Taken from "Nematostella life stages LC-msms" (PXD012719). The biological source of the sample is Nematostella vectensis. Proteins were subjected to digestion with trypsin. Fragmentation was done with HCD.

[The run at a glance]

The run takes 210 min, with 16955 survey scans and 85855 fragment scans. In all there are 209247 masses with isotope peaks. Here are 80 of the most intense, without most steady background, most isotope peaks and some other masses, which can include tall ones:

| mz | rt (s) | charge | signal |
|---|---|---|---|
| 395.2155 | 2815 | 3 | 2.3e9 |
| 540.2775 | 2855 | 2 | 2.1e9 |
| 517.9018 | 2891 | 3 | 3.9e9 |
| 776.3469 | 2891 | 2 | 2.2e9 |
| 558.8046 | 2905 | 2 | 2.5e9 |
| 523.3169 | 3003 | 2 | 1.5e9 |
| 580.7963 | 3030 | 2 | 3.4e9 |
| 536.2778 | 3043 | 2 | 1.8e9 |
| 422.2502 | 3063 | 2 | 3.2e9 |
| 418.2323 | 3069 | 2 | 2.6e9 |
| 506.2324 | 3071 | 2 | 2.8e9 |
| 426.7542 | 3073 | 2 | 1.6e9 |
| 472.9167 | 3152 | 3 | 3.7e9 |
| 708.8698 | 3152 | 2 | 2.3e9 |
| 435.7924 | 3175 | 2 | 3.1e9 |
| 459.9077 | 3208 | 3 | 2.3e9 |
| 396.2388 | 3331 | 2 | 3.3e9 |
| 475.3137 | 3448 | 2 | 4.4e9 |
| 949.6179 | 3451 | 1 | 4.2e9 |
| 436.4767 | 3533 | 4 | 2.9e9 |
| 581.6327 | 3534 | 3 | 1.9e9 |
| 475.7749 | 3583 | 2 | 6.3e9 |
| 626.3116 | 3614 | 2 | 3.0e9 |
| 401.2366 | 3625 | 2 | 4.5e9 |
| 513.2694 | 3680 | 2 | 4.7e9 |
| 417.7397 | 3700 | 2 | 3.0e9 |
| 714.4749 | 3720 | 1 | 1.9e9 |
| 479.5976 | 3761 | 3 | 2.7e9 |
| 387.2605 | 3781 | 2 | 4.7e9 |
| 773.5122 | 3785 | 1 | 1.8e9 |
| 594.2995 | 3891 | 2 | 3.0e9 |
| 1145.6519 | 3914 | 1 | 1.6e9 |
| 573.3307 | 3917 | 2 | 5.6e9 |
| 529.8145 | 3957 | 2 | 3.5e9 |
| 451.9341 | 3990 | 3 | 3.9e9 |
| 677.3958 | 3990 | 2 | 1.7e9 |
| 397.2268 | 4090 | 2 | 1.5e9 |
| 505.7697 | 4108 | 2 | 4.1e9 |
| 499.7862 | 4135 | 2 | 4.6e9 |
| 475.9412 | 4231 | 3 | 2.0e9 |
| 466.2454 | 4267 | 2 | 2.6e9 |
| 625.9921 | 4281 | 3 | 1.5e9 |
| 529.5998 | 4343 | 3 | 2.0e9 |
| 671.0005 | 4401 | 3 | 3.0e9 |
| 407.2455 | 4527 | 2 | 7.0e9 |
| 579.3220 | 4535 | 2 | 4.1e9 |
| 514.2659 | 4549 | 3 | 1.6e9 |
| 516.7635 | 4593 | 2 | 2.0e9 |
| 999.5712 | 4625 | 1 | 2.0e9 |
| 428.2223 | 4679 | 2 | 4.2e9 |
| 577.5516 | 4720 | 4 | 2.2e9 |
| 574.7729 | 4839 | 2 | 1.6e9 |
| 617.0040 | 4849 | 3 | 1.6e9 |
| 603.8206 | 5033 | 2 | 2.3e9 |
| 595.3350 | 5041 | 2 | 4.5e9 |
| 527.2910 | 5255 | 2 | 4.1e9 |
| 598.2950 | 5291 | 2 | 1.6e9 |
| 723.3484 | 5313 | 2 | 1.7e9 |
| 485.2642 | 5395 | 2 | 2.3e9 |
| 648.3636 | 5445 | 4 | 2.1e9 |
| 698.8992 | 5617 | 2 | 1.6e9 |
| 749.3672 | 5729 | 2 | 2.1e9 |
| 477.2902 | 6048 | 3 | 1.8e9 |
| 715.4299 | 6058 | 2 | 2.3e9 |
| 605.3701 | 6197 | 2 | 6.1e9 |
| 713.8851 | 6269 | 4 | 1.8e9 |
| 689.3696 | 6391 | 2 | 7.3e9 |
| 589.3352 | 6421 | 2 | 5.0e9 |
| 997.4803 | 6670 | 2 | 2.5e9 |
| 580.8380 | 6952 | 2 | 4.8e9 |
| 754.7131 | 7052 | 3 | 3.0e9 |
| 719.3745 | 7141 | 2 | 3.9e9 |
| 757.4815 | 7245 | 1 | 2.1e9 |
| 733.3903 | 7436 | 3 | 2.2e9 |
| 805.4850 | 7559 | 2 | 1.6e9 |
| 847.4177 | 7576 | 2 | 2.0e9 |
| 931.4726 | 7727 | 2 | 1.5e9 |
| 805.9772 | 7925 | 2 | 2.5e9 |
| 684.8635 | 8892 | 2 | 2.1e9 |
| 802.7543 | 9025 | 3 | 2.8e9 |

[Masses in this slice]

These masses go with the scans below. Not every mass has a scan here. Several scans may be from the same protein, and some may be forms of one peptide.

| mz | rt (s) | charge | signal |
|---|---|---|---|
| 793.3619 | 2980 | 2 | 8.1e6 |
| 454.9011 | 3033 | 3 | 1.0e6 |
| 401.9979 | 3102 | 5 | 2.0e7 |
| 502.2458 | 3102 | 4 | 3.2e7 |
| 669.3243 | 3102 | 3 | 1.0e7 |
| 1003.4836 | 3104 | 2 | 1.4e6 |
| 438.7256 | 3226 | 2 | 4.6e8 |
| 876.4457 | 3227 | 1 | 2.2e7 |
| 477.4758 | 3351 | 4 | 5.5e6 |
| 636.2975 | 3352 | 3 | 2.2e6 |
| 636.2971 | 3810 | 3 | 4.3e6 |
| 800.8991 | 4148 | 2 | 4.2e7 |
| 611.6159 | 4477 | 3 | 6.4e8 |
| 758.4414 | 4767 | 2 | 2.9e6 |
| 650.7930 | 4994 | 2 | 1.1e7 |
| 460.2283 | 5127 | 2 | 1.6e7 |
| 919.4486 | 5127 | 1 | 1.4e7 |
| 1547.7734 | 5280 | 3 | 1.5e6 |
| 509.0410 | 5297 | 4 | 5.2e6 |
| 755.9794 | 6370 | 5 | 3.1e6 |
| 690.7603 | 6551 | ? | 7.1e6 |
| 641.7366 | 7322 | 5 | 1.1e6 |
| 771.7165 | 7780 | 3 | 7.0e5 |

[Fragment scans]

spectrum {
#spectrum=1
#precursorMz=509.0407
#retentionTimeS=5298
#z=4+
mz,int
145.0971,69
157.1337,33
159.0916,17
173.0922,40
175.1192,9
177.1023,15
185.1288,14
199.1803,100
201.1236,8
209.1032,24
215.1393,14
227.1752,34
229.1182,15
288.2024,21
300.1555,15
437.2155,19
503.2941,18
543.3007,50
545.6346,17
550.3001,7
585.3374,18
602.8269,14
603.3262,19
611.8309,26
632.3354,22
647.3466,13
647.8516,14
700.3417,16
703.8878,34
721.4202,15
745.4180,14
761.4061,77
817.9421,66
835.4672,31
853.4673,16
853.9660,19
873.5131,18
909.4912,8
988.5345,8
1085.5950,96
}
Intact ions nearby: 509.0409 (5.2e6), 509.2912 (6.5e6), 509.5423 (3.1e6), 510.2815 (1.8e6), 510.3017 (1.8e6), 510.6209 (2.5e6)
Explained peaks: 175.1192 is y1, 503.2941 is y4, 632.3354 is y5, 745.4180 is y6, 873.5131 is y7, 988.5345 is y8, 1085.5950 is y9, 543.3007 is y9^2, 611.8309 is y10^2, 647.3466 is y11^2, 703.8878 is y12^2, 761.4061 is y13^2, 817.9421 is y14^2, 545.6346 is y14^3, 853.4673 is y15^2, 227.1752 is b2, 602.8269 is y10-18^2, 603.3262 is y10-17^2, 199.1803 is a2, 145.0971 is internal-TA-28, 157.1337 is internal-AI-28, 173.0922 is internal-TA, 185.1288 is internal-AI, 201.1236 is internal-LS, 209.1032 is internal-AH, 215.1393 is internal-LT, 229.1182 is internal-ID, 300.1555 is internal-AID, 437.2155 is internal-DIAH, 647.8516 is y11^2 isotope, 853.9660 is y15^2 isotope
Peptide call: LLTAIDIAHPDKIEQLSR, almost certain, 99%
Protein: Glutathione S-transferase kappa (NEMVEDRAFT_v1g244928, A7SFL2)

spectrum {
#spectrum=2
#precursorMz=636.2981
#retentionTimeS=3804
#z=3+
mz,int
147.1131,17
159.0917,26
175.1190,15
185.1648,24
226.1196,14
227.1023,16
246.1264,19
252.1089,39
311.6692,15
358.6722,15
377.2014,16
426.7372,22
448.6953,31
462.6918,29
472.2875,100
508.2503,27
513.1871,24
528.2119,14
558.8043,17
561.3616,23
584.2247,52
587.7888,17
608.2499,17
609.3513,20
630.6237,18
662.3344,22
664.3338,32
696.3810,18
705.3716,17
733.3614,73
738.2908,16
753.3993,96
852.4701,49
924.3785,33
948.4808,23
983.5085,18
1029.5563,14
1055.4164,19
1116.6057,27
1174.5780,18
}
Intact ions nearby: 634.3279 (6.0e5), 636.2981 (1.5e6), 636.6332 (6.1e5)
Explained peaks: 175.1190 is y1, 472.2875 is y4, 609.3513 is y5, 696.3810 is y6, 753.3993 is y7, 377.2014 is y7^2, 852.4701 is y8, 426.7372 is y8^2, 983.5085 is y9, 662.3344 is y12^2, 513.1871 is b4, 584.2247 is b5, 924.3785 is b8, 462.6918 is b8^2, 1055.4164 is b9, 528.2119 is b9^2, 630.6237 is prec-17^3, 226.1196 is internal-APG, 159.0917 is imm. W
Peptide call: C(cam)GTH(cam)APGWMVGSHPSLR, about even, 60%; (cam)-C(cam)GTHAPGWMVGSHPSLR, less likely, 10%
Protein: UMOD/GP2/OIT3-like D8C domain-containing protein (NEMVEDRAFT_v1g200164, A7RPI2), if the peptide is right

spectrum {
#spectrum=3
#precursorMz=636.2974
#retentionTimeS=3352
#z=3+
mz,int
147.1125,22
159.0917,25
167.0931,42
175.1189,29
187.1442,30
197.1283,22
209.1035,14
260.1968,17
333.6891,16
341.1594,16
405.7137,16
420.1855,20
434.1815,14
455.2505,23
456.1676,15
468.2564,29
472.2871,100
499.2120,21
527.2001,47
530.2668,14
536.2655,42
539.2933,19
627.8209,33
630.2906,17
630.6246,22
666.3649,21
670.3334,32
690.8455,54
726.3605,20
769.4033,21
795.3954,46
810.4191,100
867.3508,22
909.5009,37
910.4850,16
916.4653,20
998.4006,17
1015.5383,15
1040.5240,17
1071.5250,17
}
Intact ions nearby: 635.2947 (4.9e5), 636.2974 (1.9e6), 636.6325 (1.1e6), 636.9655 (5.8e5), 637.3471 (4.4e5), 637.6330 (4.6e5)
Explained peaks: 175.1189 is y1, 472.2871 is y4, 666.3649 is y5, 333.6891 is y5^2, 810.4191 is y7, 405.7137 is y7^2, 909.5009 is y8, 455.2505 is y8^2, 1040.5240 is y9, 690.8455 is y12^2, 726.3605 is y13^2, 530.2668 is y14^3, 456.1676 is b4, 527.2001 is b5, 867.3508 is b8, 434.1815 is b8^2, 998.4006 is b9, 630.2906 is prec-18^3, 630.6246 is prec-17^3, 209.1035 is internal-HA, 341.1594 is internal-PGW, 159.0917 is imm. W
Peptide call: C(cam)GTHAPGWMVGSH(cam)PSLR, highly likely, 90%
Protein: UMOD/GP2/OIT3-like D8C domain-containing protein (NEMVEDRAFT_v1g200164, A7RPI2)

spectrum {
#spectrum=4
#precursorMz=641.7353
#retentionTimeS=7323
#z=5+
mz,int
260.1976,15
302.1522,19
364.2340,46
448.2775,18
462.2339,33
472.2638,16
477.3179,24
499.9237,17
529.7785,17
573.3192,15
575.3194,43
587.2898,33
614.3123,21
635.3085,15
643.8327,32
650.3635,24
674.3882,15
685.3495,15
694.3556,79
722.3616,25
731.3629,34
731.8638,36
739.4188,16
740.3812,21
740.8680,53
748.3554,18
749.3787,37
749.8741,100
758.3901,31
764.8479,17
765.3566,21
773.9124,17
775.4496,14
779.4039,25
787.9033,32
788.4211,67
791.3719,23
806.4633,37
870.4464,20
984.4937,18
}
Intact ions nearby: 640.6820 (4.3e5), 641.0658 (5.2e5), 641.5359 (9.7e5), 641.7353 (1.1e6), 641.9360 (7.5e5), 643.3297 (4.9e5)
Explained peaks: 260.1976 is y2, 448.2775 is y4, 806.4633 is y8, 472.2638 is y9^2, 529.7785 is y10^2, 587.2898 is y11^2, 643.8327 is y12^2, 694.3556 is y13^2, 758.3901 is y14^2, 740.3812 is y20^3, 364.2340 is b3, 477.3179 is b4, 739.4188 is b6, 870.4464 is b7, 984.4937 is b8, 614.3123 is b10^2, 731.3629 is b12^2, 787.9033 is b13^2, 685.3495 is y13-18^2, 749.3787 is y14-18^2, 749.8741 is y14-17^2, 722.3616 is b12-18^2, 731.8638 is b12^2 isotope
Peptide call: LIHIFDMNKDFSLIQTLDDHSASITSIK selected as M+2, almost certain, 98%
Protein: Uncharacterized protein (NEMVEDRAFT_v1g197947, A7RJA9)

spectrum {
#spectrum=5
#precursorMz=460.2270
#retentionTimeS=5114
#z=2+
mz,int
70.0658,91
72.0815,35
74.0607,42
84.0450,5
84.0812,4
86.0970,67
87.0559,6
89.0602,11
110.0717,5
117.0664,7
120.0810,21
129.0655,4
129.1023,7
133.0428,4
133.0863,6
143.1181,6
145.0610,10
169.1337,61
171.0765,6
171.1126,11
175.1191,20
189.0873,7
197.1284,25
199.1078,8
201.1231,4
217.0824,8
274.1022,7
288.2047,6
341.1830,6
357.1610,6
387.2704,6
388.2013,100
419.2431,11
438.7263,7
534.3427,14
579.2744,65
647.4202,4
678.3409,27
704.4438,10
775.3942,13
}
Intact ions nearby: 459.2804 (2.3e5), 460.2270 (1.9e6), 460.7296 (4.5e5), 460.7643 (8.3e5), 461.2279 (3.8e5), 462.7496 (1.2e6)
Explained peaks: 175.1191 is y1, 288.2047 is y2, 419.2431 is y3, 579.2744 is y4, 678.3409 is y5, 775.3942 is y6, 388.2013 is y6^2, 145.0610 is b1, 341.1830 is b3, 117.0664 is a1, 169.1337 is internal-PV-28, 197.1284 is internal-PV, 357.1610 is internal-PVC(cam), 70.0658 is imm. P, 72.0815 is imm. V, 74.0607 is imm. T, 86.0970 is imm. L/I, 133.0428 is imm. C(cam)
Peptide call: (carb)-TPVC(cam)MLR, highly likely, 90%
Protein: UMOD/GP2/OIT3-like D8C domain-containing protein (NEMVEDRAFT_v1g200164, A7RPI2)

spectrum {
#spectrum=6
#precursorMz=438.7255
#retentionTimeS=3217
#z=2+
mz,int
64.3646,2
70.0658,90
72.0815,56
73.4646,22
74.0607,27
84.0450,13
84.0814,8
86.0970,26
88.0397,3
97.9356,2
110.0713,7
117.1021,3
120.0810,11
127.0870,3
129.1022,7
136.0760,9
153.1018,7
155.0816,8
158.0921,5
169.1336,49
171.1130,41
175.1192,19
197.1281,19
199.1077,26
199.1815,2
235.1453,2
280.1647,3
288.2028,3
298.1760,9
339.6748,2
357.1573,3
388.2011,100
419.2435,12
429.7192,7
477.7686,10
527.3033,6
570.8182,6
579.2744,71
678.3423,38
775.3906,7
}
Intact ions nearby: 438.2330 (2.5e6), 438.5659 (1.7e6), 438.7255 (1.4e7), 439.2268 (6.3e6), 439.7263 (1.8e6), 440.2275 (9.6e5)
Relative to scan 5, the neutral mass is about 43.00 Da lighter. Recurring here: that scan's y1, y2, y3, y4, y5, y6 and y6^2. Moved by the same mass: that scan's b3 to 298.1760.
Explained peaks: 175.1192 is y1, 288.2028 is y2, 419.2435 is y3, 579.2744 is y4, 678.3423 is y5, 339.6748 is y5^2, 775.3906 is y6, 388.2011 is y6^2, 199.1077 is b2, 298.1760 is b3, 158.0921 is y1-17, 280.1647 is b3-18, 74.0607 is a1, 171.1130 is a2, 429.7192 is prec-18^2, 169.1336 is internal-PV-28, 197.1281 is internal-PV, 357.1573 is internal-PVC(cam), 70.0658 is imm. P, 72.0815 is imm. V, 86.0970 is imm. L/I
Peptide call: TPVC(cam)MLR, almost certain, 99%
Protein: UMOD/GP2/OIT3-like D8C domain-containing protein (NEMVEDRAFT_v1g200164, A7RPI2)

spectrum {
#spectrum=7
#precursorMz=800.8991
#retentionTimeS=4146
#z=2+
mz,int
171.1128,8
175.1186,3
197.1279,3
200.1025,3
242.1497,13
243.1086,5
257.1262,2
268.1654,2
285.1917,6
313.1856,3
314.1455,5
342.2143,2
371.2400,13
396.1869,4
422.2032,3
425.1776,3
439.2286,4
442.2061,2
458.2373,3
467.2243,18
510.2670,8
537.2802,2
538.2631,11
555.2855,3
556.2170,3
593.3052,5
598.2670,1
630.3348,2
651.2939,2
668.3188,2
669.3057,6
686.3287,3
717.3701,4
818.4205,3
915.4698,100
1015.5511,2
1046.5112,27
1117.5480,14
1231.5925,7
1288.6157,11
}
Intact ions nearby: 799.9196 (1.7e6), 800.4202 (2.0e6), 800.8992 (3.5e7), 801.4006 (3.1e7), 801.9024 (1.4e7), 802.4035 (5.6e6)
Explained peaks: 175.1186 is y1, 371.2400 is y3, 630.3348 is y5, 717.3701 is y6, 818.4205 is y7, 915.4698 is y8, 458.2373 is y8^2, 1046.5112 is y9, 1117.5480 is y10, 1231.5925 is y11, 1288.6157 is y12, 171.1128 is b2, 242.1497 is b3, 313.1856 is b4, 555.2855 is b7, 686.3287 is b8, 467.2243 is b6-17, 537.2802 is b7-18, 538.2631 is b7-17, 668.3188 is b8-18, 669.3057 is b8-17, 285.1917 is a4, 197.1279 is internal-VP, 200.1025 is internal-GAA, 243.1086 is internal-AGN, 257.1262 is internal-GAAG, 314.1455 is internal-AAGN
Peptide call: LGAAGNAMPTSC(cam)VPVR, almost certain, 99%
Protein: UMOD/GP2/OIT3-like D8C domain-containing protein (NEMVEDRAFT_v1g200164, A7RPI2)

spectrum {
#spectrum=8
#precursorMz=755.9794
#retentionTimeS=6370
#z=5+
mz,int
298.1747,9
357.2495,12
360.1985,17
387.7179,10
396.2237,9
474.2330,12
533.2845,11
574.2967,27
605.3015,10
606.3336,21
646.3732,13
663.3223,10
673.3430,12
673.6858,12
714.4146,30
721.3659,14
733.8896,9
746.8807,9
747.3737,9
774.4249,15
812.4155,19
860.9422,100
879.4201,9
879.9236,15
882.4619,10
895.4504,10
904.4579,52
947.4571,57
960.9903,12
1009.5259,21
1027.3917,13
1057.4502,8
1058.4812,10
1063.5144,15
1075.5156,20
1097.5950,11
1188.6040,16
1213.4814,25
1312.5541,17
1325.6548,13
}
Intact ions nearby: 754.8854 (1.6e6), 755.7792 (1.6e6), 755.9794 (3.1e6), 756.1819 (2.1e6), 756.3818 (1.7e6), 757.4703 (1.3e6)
Explained peaks: 360.1985 is y3, 606.3336 is y5, 721.3659 is y6, 947.4571 is y8, 474.2330 is y8^2, 1075.5156 is y9, 1188.6040 is y10, 1325.6548 is y11, 812.4155 is y14^2, 860.9422 is y15^2, 574.2967 is y15^3, 904.4579 is y16^2, 960.9903 is y17^2, 1009.5259 is y18^2, 879.4201 is b17^2, 1058.4812 is y9-17, 895.4504 is y16-18^2, 298.1747 is internal-PLS, 396.2237 is internal-PGQI, 533.2845 is internal-PGQIH, 879.9236 is b17^2 isotope
Peptide call: AGIQAFLSMQHDKGDGTPLSPGQIHIQPEDFVGQR selected as M+1, highly likely, 90%
Protein: FERM domain-containing protein (NEMVEDRAFT_v1g212713, A7SIB3)

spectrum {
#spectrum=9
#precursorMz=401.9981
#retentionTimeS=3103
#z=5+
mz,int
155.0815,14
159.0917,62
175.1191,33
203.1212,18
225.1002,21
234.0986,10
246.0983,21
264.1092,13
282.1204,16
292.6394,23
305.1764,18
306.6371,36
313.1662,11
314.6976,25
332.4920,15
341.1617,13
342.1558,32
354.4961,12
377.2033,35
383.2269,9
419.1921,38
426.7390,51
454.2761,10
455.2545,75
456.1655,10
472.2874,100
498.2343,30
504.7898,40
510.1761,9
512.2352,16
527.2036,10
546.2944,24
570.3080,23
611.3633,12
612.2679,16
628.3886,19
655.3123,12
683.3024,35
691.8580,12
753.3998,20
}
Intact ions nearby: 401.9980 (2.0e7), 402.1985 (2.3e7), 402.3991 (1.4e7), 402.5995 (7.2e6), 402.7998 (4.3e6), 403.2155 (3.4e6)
Explained peaks: 175.1191 is y1, 472.2874 is y4, 305.1764 is y5^2, 753.3998 is y7, 377.2033 is y7^2, 426.7390 is y8^2, 612.2679 is b5, 306.6371 is b5^2, 683.3024 is b6, 342.1558 is b6^2, 419.1921 is b8^2, 512.2352 is b9^2, 454.2761 is y4-18, 655.3123 is a6, 155.0815 is internal-PG, 225.1002 is internal-SH, 264.1092 is internal-GSH-18, 282.1204 is internal-GSH, 341.1617 is internal-PGW, 456.1655 is internal-C(cam)GTH, 159.0917 is imm. W
Peptide call: RC(cam)GTHAPGWMVGSHPSLR, almost certain, 99%
Protein: UMOD/GP2/OIT3-like D8C domain-containing protein (NEMVEDRAFT_v1g200164, A7RPI2)

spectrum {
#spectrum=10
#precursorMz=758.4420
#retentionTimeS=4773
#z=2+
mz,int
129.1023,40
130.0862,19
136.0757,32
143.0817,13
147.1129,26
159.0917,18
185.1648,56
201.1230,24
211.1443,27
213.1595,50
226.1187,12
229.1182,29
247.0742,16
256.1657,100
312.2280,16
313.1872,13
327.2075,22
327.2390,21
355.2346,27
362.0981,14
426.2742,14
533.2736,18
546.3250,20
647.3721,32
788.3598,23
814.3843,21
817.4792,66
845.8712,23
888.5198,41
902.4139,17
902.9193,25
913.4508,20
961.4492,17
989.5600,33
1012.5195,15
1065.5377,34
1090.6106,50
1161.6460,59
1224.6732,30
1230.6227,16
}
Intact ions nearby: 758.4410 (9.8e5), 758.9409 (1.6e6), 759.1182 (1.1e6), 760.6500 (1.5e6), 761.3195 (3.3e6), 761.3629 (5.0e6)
Explained peaks: 147.1129 is y1, 546.3250 is y5, 647.3721 is y6, 817.4792 is y8, 888.5198 is y9, 989.5600 is y10, 1090.6106 is y11, 1161.6460 is y12, 143.0817 is b2, 256.1657 is b3, 355.2346 is b4, 426.2742 is b5, 129.1023 is y1-18, 130.0862 is y1-17, 327.2390 is a4, 185.1648 is internal-LV-28, 213.1595 is internal-LV, 313.1872 is internal-AQL
Peptide call: AALVATTAGITSAQLK, almost certain, 99%
Protein: COMM domain-containing protein (NEMVEDRAFT_v1g182498, A7RVQ2)

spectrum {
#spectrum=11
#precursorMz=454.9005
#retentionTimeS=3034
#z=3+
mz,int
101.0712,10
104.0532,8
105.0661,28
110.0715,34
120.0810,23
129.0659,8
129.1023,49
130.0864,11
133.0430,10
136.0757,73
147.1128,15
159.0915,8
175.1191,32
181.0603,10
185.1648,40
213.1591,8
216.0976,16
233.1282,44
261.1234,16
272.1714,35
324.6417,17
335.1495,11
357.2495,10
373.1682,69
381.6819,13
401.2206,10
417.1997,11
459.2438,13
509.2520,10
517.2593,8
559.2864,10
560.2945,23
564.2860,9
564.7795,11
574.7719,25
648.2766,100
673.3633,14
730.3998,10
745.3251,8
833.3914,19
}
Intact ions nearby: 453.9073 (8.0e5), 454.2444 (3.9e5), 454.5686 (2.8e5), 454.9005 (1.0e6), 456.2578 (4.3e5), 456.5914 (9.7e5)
Explained peaks: 175.1191 is y1, 272.1714 is y2, 673.3633 is y6, 833.3914 is y7, 417.1997 is y7^2, 517.2593 is y9^2, 574.7719 is y10^2, 213.1591 is b2, 185.1648 is a2, 133.0430 is imm. C(cam)
Peptide call: VLDSIC(cam)SGKEPR selected as M+2, almost certain, 99%
Protein: COMM domain-containing protein (NEMVEDRAFT_v1g182498, A7RVQ2)

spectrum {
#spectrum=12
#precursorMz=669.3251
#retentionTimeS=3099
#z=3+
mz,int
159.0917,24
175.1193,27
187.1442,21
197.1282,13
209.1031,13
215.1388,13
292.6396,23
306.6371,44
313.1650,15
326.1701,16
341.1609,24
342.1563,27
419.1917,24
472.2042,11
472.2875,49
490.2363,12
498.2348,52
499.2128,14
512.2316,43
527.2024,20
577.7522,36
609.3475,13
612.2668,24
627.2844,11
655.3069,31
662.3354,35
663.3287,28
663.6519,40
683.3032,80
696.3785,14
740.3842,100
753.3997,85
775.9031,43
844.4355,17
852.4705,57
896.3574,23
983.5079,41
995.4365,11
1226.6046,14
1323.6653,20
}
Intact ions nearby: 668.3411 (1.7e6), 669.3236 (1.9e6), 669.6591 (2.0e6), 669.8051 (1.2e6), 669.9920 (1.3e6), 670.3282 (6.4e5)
The same neutral mass as scan 9, in a different charge state and at about the same time. Recurring here: that scan's b5^2, b6, b6^2, b8^2, b9^2, y1, y4 and y7.
Explained peaks: 175.1193 is y1, 472.2875 is y4, 609.3475 is y5, 696.3785 is y6, 753.3997 is y7, 852.4705 is y8, 983.5079 is y9, 1226.6046 is y11, 1323.6653 is y12, 662.3354 is y12^2, 612.2668 is b5, 306.6371 is b5^2, 683.3032 is b6, 342.1563 is b6^2, 419.1917 is b8^2, 512.2316 is b9^2, 577.7522 is b10^2, 627.2844 is b11^2, 655.3069 is a6, 663.6519 is prec-17^3, 209.1031 is internal-HA, 341.1609 is internal-PGW, 472.2042 is internal-PGWM, 159.0917 is imm. W
Peptide call: RC(cam)GTHAPGWMVGSHPSLR, almost certain, 99%
Protein: UMOD/GP2/OIT3-like D8C domain-containing protein (NEMVEDRAFT_v1g200164, A7RPI2)

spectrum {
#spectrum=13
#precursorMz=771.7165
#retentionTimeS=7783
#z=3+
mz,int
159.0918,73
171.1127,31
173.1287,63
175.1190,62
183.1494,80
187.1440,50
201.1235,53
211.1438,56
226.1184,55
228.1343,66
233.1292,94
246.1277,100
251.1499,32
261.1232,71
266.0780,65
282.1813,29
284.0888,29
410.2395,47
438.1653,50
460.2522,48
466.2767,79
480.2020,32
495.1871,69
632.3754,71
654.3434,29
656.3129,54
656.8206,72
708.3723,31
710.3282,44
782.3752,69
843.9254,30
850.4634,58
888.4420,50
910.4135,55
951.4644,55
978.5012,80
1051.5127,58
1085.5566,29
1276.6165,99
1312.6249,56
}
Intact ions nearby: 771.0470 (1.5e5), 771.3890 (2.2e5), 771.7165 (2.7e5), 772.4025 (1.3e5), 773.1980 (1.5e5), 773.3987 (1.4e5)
Explained peaks: 782.3752 is y6, 978.5012 is y8, 1276.6165 is y11, 438.1653 is b3-18, 495.1871 is b4-18
Peptide call: EYYGIPIAQPSNPVEVMFEK selected as M+2, about even, 55%
Protein: Glutathione S-transferase kappa (NEMVEDRAFT_v1g244928, A7SFL2), if the peptide is right

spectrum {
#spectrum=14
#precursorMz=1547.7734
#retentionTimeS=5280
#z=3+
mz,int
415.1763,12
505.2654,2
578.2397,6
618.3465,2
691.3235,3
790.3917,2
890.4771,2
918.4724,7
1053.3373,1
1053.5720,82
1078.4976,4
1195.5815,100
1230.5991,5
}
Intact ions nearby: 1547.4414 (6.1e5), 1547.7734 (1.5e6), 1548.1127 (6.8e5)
Explained peaks: no ion series assigned
Peptide call: no confident match

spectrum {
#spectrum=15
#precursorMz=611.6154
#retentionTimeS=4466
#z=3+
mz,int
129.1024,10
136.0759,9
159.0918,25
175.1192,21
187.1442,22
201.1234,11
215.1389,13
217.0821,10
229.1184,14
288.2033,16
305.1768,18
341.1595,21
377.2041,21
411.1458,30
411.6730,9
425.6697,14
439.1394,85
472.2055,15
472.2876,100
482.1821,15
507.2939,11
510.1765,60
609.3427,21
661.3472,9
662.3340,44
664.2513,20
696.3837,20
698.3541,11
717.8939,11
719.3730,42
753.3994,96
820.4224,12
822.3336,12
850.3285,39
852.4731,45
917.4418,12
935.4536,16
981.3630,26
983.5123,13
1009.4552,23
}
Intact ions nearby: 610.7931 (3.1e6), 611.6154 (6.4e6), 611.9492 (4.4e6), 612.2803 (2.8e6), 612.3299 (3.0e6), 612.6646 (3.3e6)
Against scan 12, this peptide measures about 173.13 Da lighter. Shared peaks include that scan's y1, y4, y5, y6, y7, y8, y9 and y12^2. Moved by the same mass, divided by the ion's charge: that scan's b5 to 439.1394 (b4 here), b6 to 510.1765 (b5 here), b9^2 to 425.6697 (b8^2 here).
Explained peaks: 175.1192 is y1, 288.2033 is y2, 472.2876 is y4, 609.3427 is y5, 305.1768 is y5^2, 696.3837 is y6, 753.3994 is y7, 377.2041 is y7^2, 852.4731 is y8, 983.5123 is y9, 662.3340 is y12^2, 439.1394 is b4, 510.1765 is b5, 664.2513 is b7, 850.3285 is b8, 425.6697 is b8^2, 981.3630 is b9, 482.1821 is b9-18^2, 411.1458 is a4, 822.3336 is a8, 201.1234 is internal-SL, 341.1595 is internal-PGW, 159.0918 is imm. W
Peptide call: C(pyrocam)GTHAPGWMVGSHPSLR, more likely than not, 70%
Protein: UMOD/GP2/OIT3-like D8C domain-containing protein (NEMVEDRAFT_v1g200164, A7RPI2), if the peptide is right

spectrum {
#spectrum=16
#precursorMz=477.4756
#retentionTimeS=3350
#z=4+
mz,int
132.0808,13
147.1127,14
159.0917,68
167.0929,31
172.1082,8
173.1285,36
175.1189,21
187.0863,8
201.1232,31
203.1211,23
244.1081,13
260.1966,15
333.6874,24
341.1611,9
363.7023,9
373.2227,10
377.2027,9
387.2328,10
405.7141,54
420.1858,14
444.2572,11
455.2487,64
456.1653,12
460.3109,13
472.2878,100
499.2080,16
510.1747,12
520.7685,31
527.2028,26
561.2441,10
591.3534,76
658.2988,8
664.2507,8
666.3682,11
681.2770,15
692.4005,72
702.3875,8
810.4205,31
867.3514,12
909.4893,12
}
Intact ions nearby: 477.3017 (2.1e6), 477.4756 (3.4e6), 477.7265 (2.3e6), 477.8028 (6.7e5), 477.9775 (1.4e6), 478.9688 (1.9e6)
The same neutral mass as scan 3, in a different charge state and at about the same time. Shared peaks include that scan's y1, y4, y5, y5^2, y7, y7^2, y8 and y8^2.
Explained peaks: 175.1189 is y1, 472.2878 is y4, 666.3682 is y5, 333.6874 is y5^2, 377.2027 is y6^2, 810.4205 is y7, 405.7141 is y7^2, 909.4893 is y8, 455.2487 is y8^2, 520.7685 is y9^2, 456.1653 is b4, 527.2028 is b5, 681.2770 is b7, 867.3514 is b8, 499.2080 is a5, 173.1285 is internal-SL-28, 201.1232 is internal-SL, 244.1081 is internal-GW, 341.1611 is internal-PGW, 159.0917 is imm. W
Peptide call: C(cam)GTHAPGWMVGSH(cam)PSLR, highly likely, 90%
Protein: UMOD/GP2/OIT3-like D8C domain-containing protein (NEMVEDRAFT_v1g200164, A7RPI2)

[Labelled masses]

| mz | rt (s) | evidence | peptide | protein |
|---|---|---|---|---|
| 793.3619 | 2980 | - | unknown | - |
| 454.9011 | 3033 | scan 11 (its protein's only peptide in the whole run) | VLDSIC(cam)SGKEPR selected as M+2 | COMM domain-containing protein (A7RVQ2) (rests on one peptide) |
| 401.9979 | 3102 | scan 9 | RC(cam)GTHAPGWMVGSHPSLR | UMOD/GP2/OIT3-like D8C domain-containing protein (A7RPI2) |
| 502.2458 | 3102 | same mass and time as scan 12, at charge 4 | RC(cam)GTHAPGWMVGSHPSLR | UMOD/GP2/OIT3-like D8C domain-containing protein (A7RPI2) |
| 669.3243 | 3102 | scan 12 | RC(cam)GTHAPGWMVGSHPSLR | UMOD/GP2/OIT3-like D8C domain-containing protein (A7RPI2) |
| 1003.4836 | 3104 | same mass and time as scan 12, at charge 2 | RC(cam)GTHAPGWMVGSHPSLR | UMOD/GP2/OIT3-like D8C domain-containing protein (A7RPI2) |
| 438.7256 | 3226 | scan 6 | TPVC(cam)MLR | UMOD/GP2/OIT3-like D8C domain-containing protein (A7RPI2) |
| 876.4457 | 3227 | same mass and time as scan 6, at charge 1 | TPVC(cam)MLR | UMOD/GP2/OIT3-like D8C domain-containing protein (A7RPI2) |
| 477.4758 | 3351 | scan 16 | C(cam)GTHAPGWMVGSH(cam)PSLR | UMOD/GP2/OIT3-like D8C domain-containing protein (A7RPI2) |
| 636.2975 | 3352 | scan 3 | C(cam)GTHAPGWMVGSH(cam)PSLR | UMOD/GP2/OIT3-like D8C domain-containing protein (A7RPI2) |
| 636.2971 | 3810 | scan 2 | C(cam)GTH(cam)APGWMVGSHPSLR (uncertain) | UMOD/GP2/OIT3-like D8C domain-containing protein (A7RPI2), if the peptide is right |
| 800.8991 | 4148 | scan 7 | LGAAGNAMPTSC(cam)VPVR | UMOD/GP2/OIT3-like D8C domain-containing protein (A7RPI2) |
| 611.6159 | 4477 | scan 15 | C(pyrocam)GTHAPGWMVGSHPSLR (uncertain) | UMOD/GP2/OIT3-like D8C domain-containing protein (A7RPI2), if the peptide is right |
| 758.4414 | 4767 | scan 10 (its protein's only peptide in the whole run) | AALVATTAGITSAQLK | COMM domain-containing protein (A7RVQ2) (rests on one peptide) |
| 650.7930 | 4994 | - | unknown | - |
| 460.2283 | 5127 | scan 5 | (carb)-TPVC(cam)MLR | UMOD/GP2/OIT3-like D8C domain-containing protein (A7RPI2) |
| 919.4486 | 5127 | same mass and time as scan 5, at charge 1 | (carb)-TPVC(cam)MLR | UMOD/GP2/OIT3-like D8C domain-containing protein (A7RPI2) |
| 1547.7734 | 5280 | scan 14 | unknown | - |
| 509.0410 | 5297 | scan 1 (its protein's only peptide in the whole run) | LLTAIDIAHPDKIEQLSR | Glutathione S-transferase kappa (A7SFL2) (rests on one peptide) |
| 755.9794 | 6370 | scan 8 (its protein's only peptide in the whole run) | AGIQAFLSMQHDKGDGTPLSPGQIHIQPEDFVGQR selected as M+1 | FERM domain-containing protein (A7SIB3) (rests on one peptide) |
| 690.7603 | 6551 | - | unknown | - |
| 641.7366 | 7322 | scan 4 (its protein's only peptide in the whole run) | LIHIFDMNKDFSLIQTLDDHSASITSIK selected as M+2 | Uncharacterized protein (A7RJA9) (rests on one peptide) |
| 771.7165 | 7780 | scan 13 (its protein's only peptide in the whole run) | EYYGIPIAQPSNPVEVMFEK selected as M+2 (uncertain) | Glutathione S-transferase kappa (A7SFL2), if the peptide is right (rests on one peptide) |

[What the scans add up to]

- Scans 3, 5, 6, 7, 9, 12 and 16: 4 peptides of UMOD/GP2/OIT3-like D8C domain-containing protein (NEMVEDRAFT_v1g200164, A7RPI2). These scans cover residues 423-456 and 495-501 of its 507 residues. Scans 2 and 15 may belong here too.
- Scans 10 and 11: 2 peptides of COMM domain-containing protein (NEMVEDRAFT_v1g182498, A7RVQ2). These scans cover residues 30-41 and 108-123 of its 189 residues.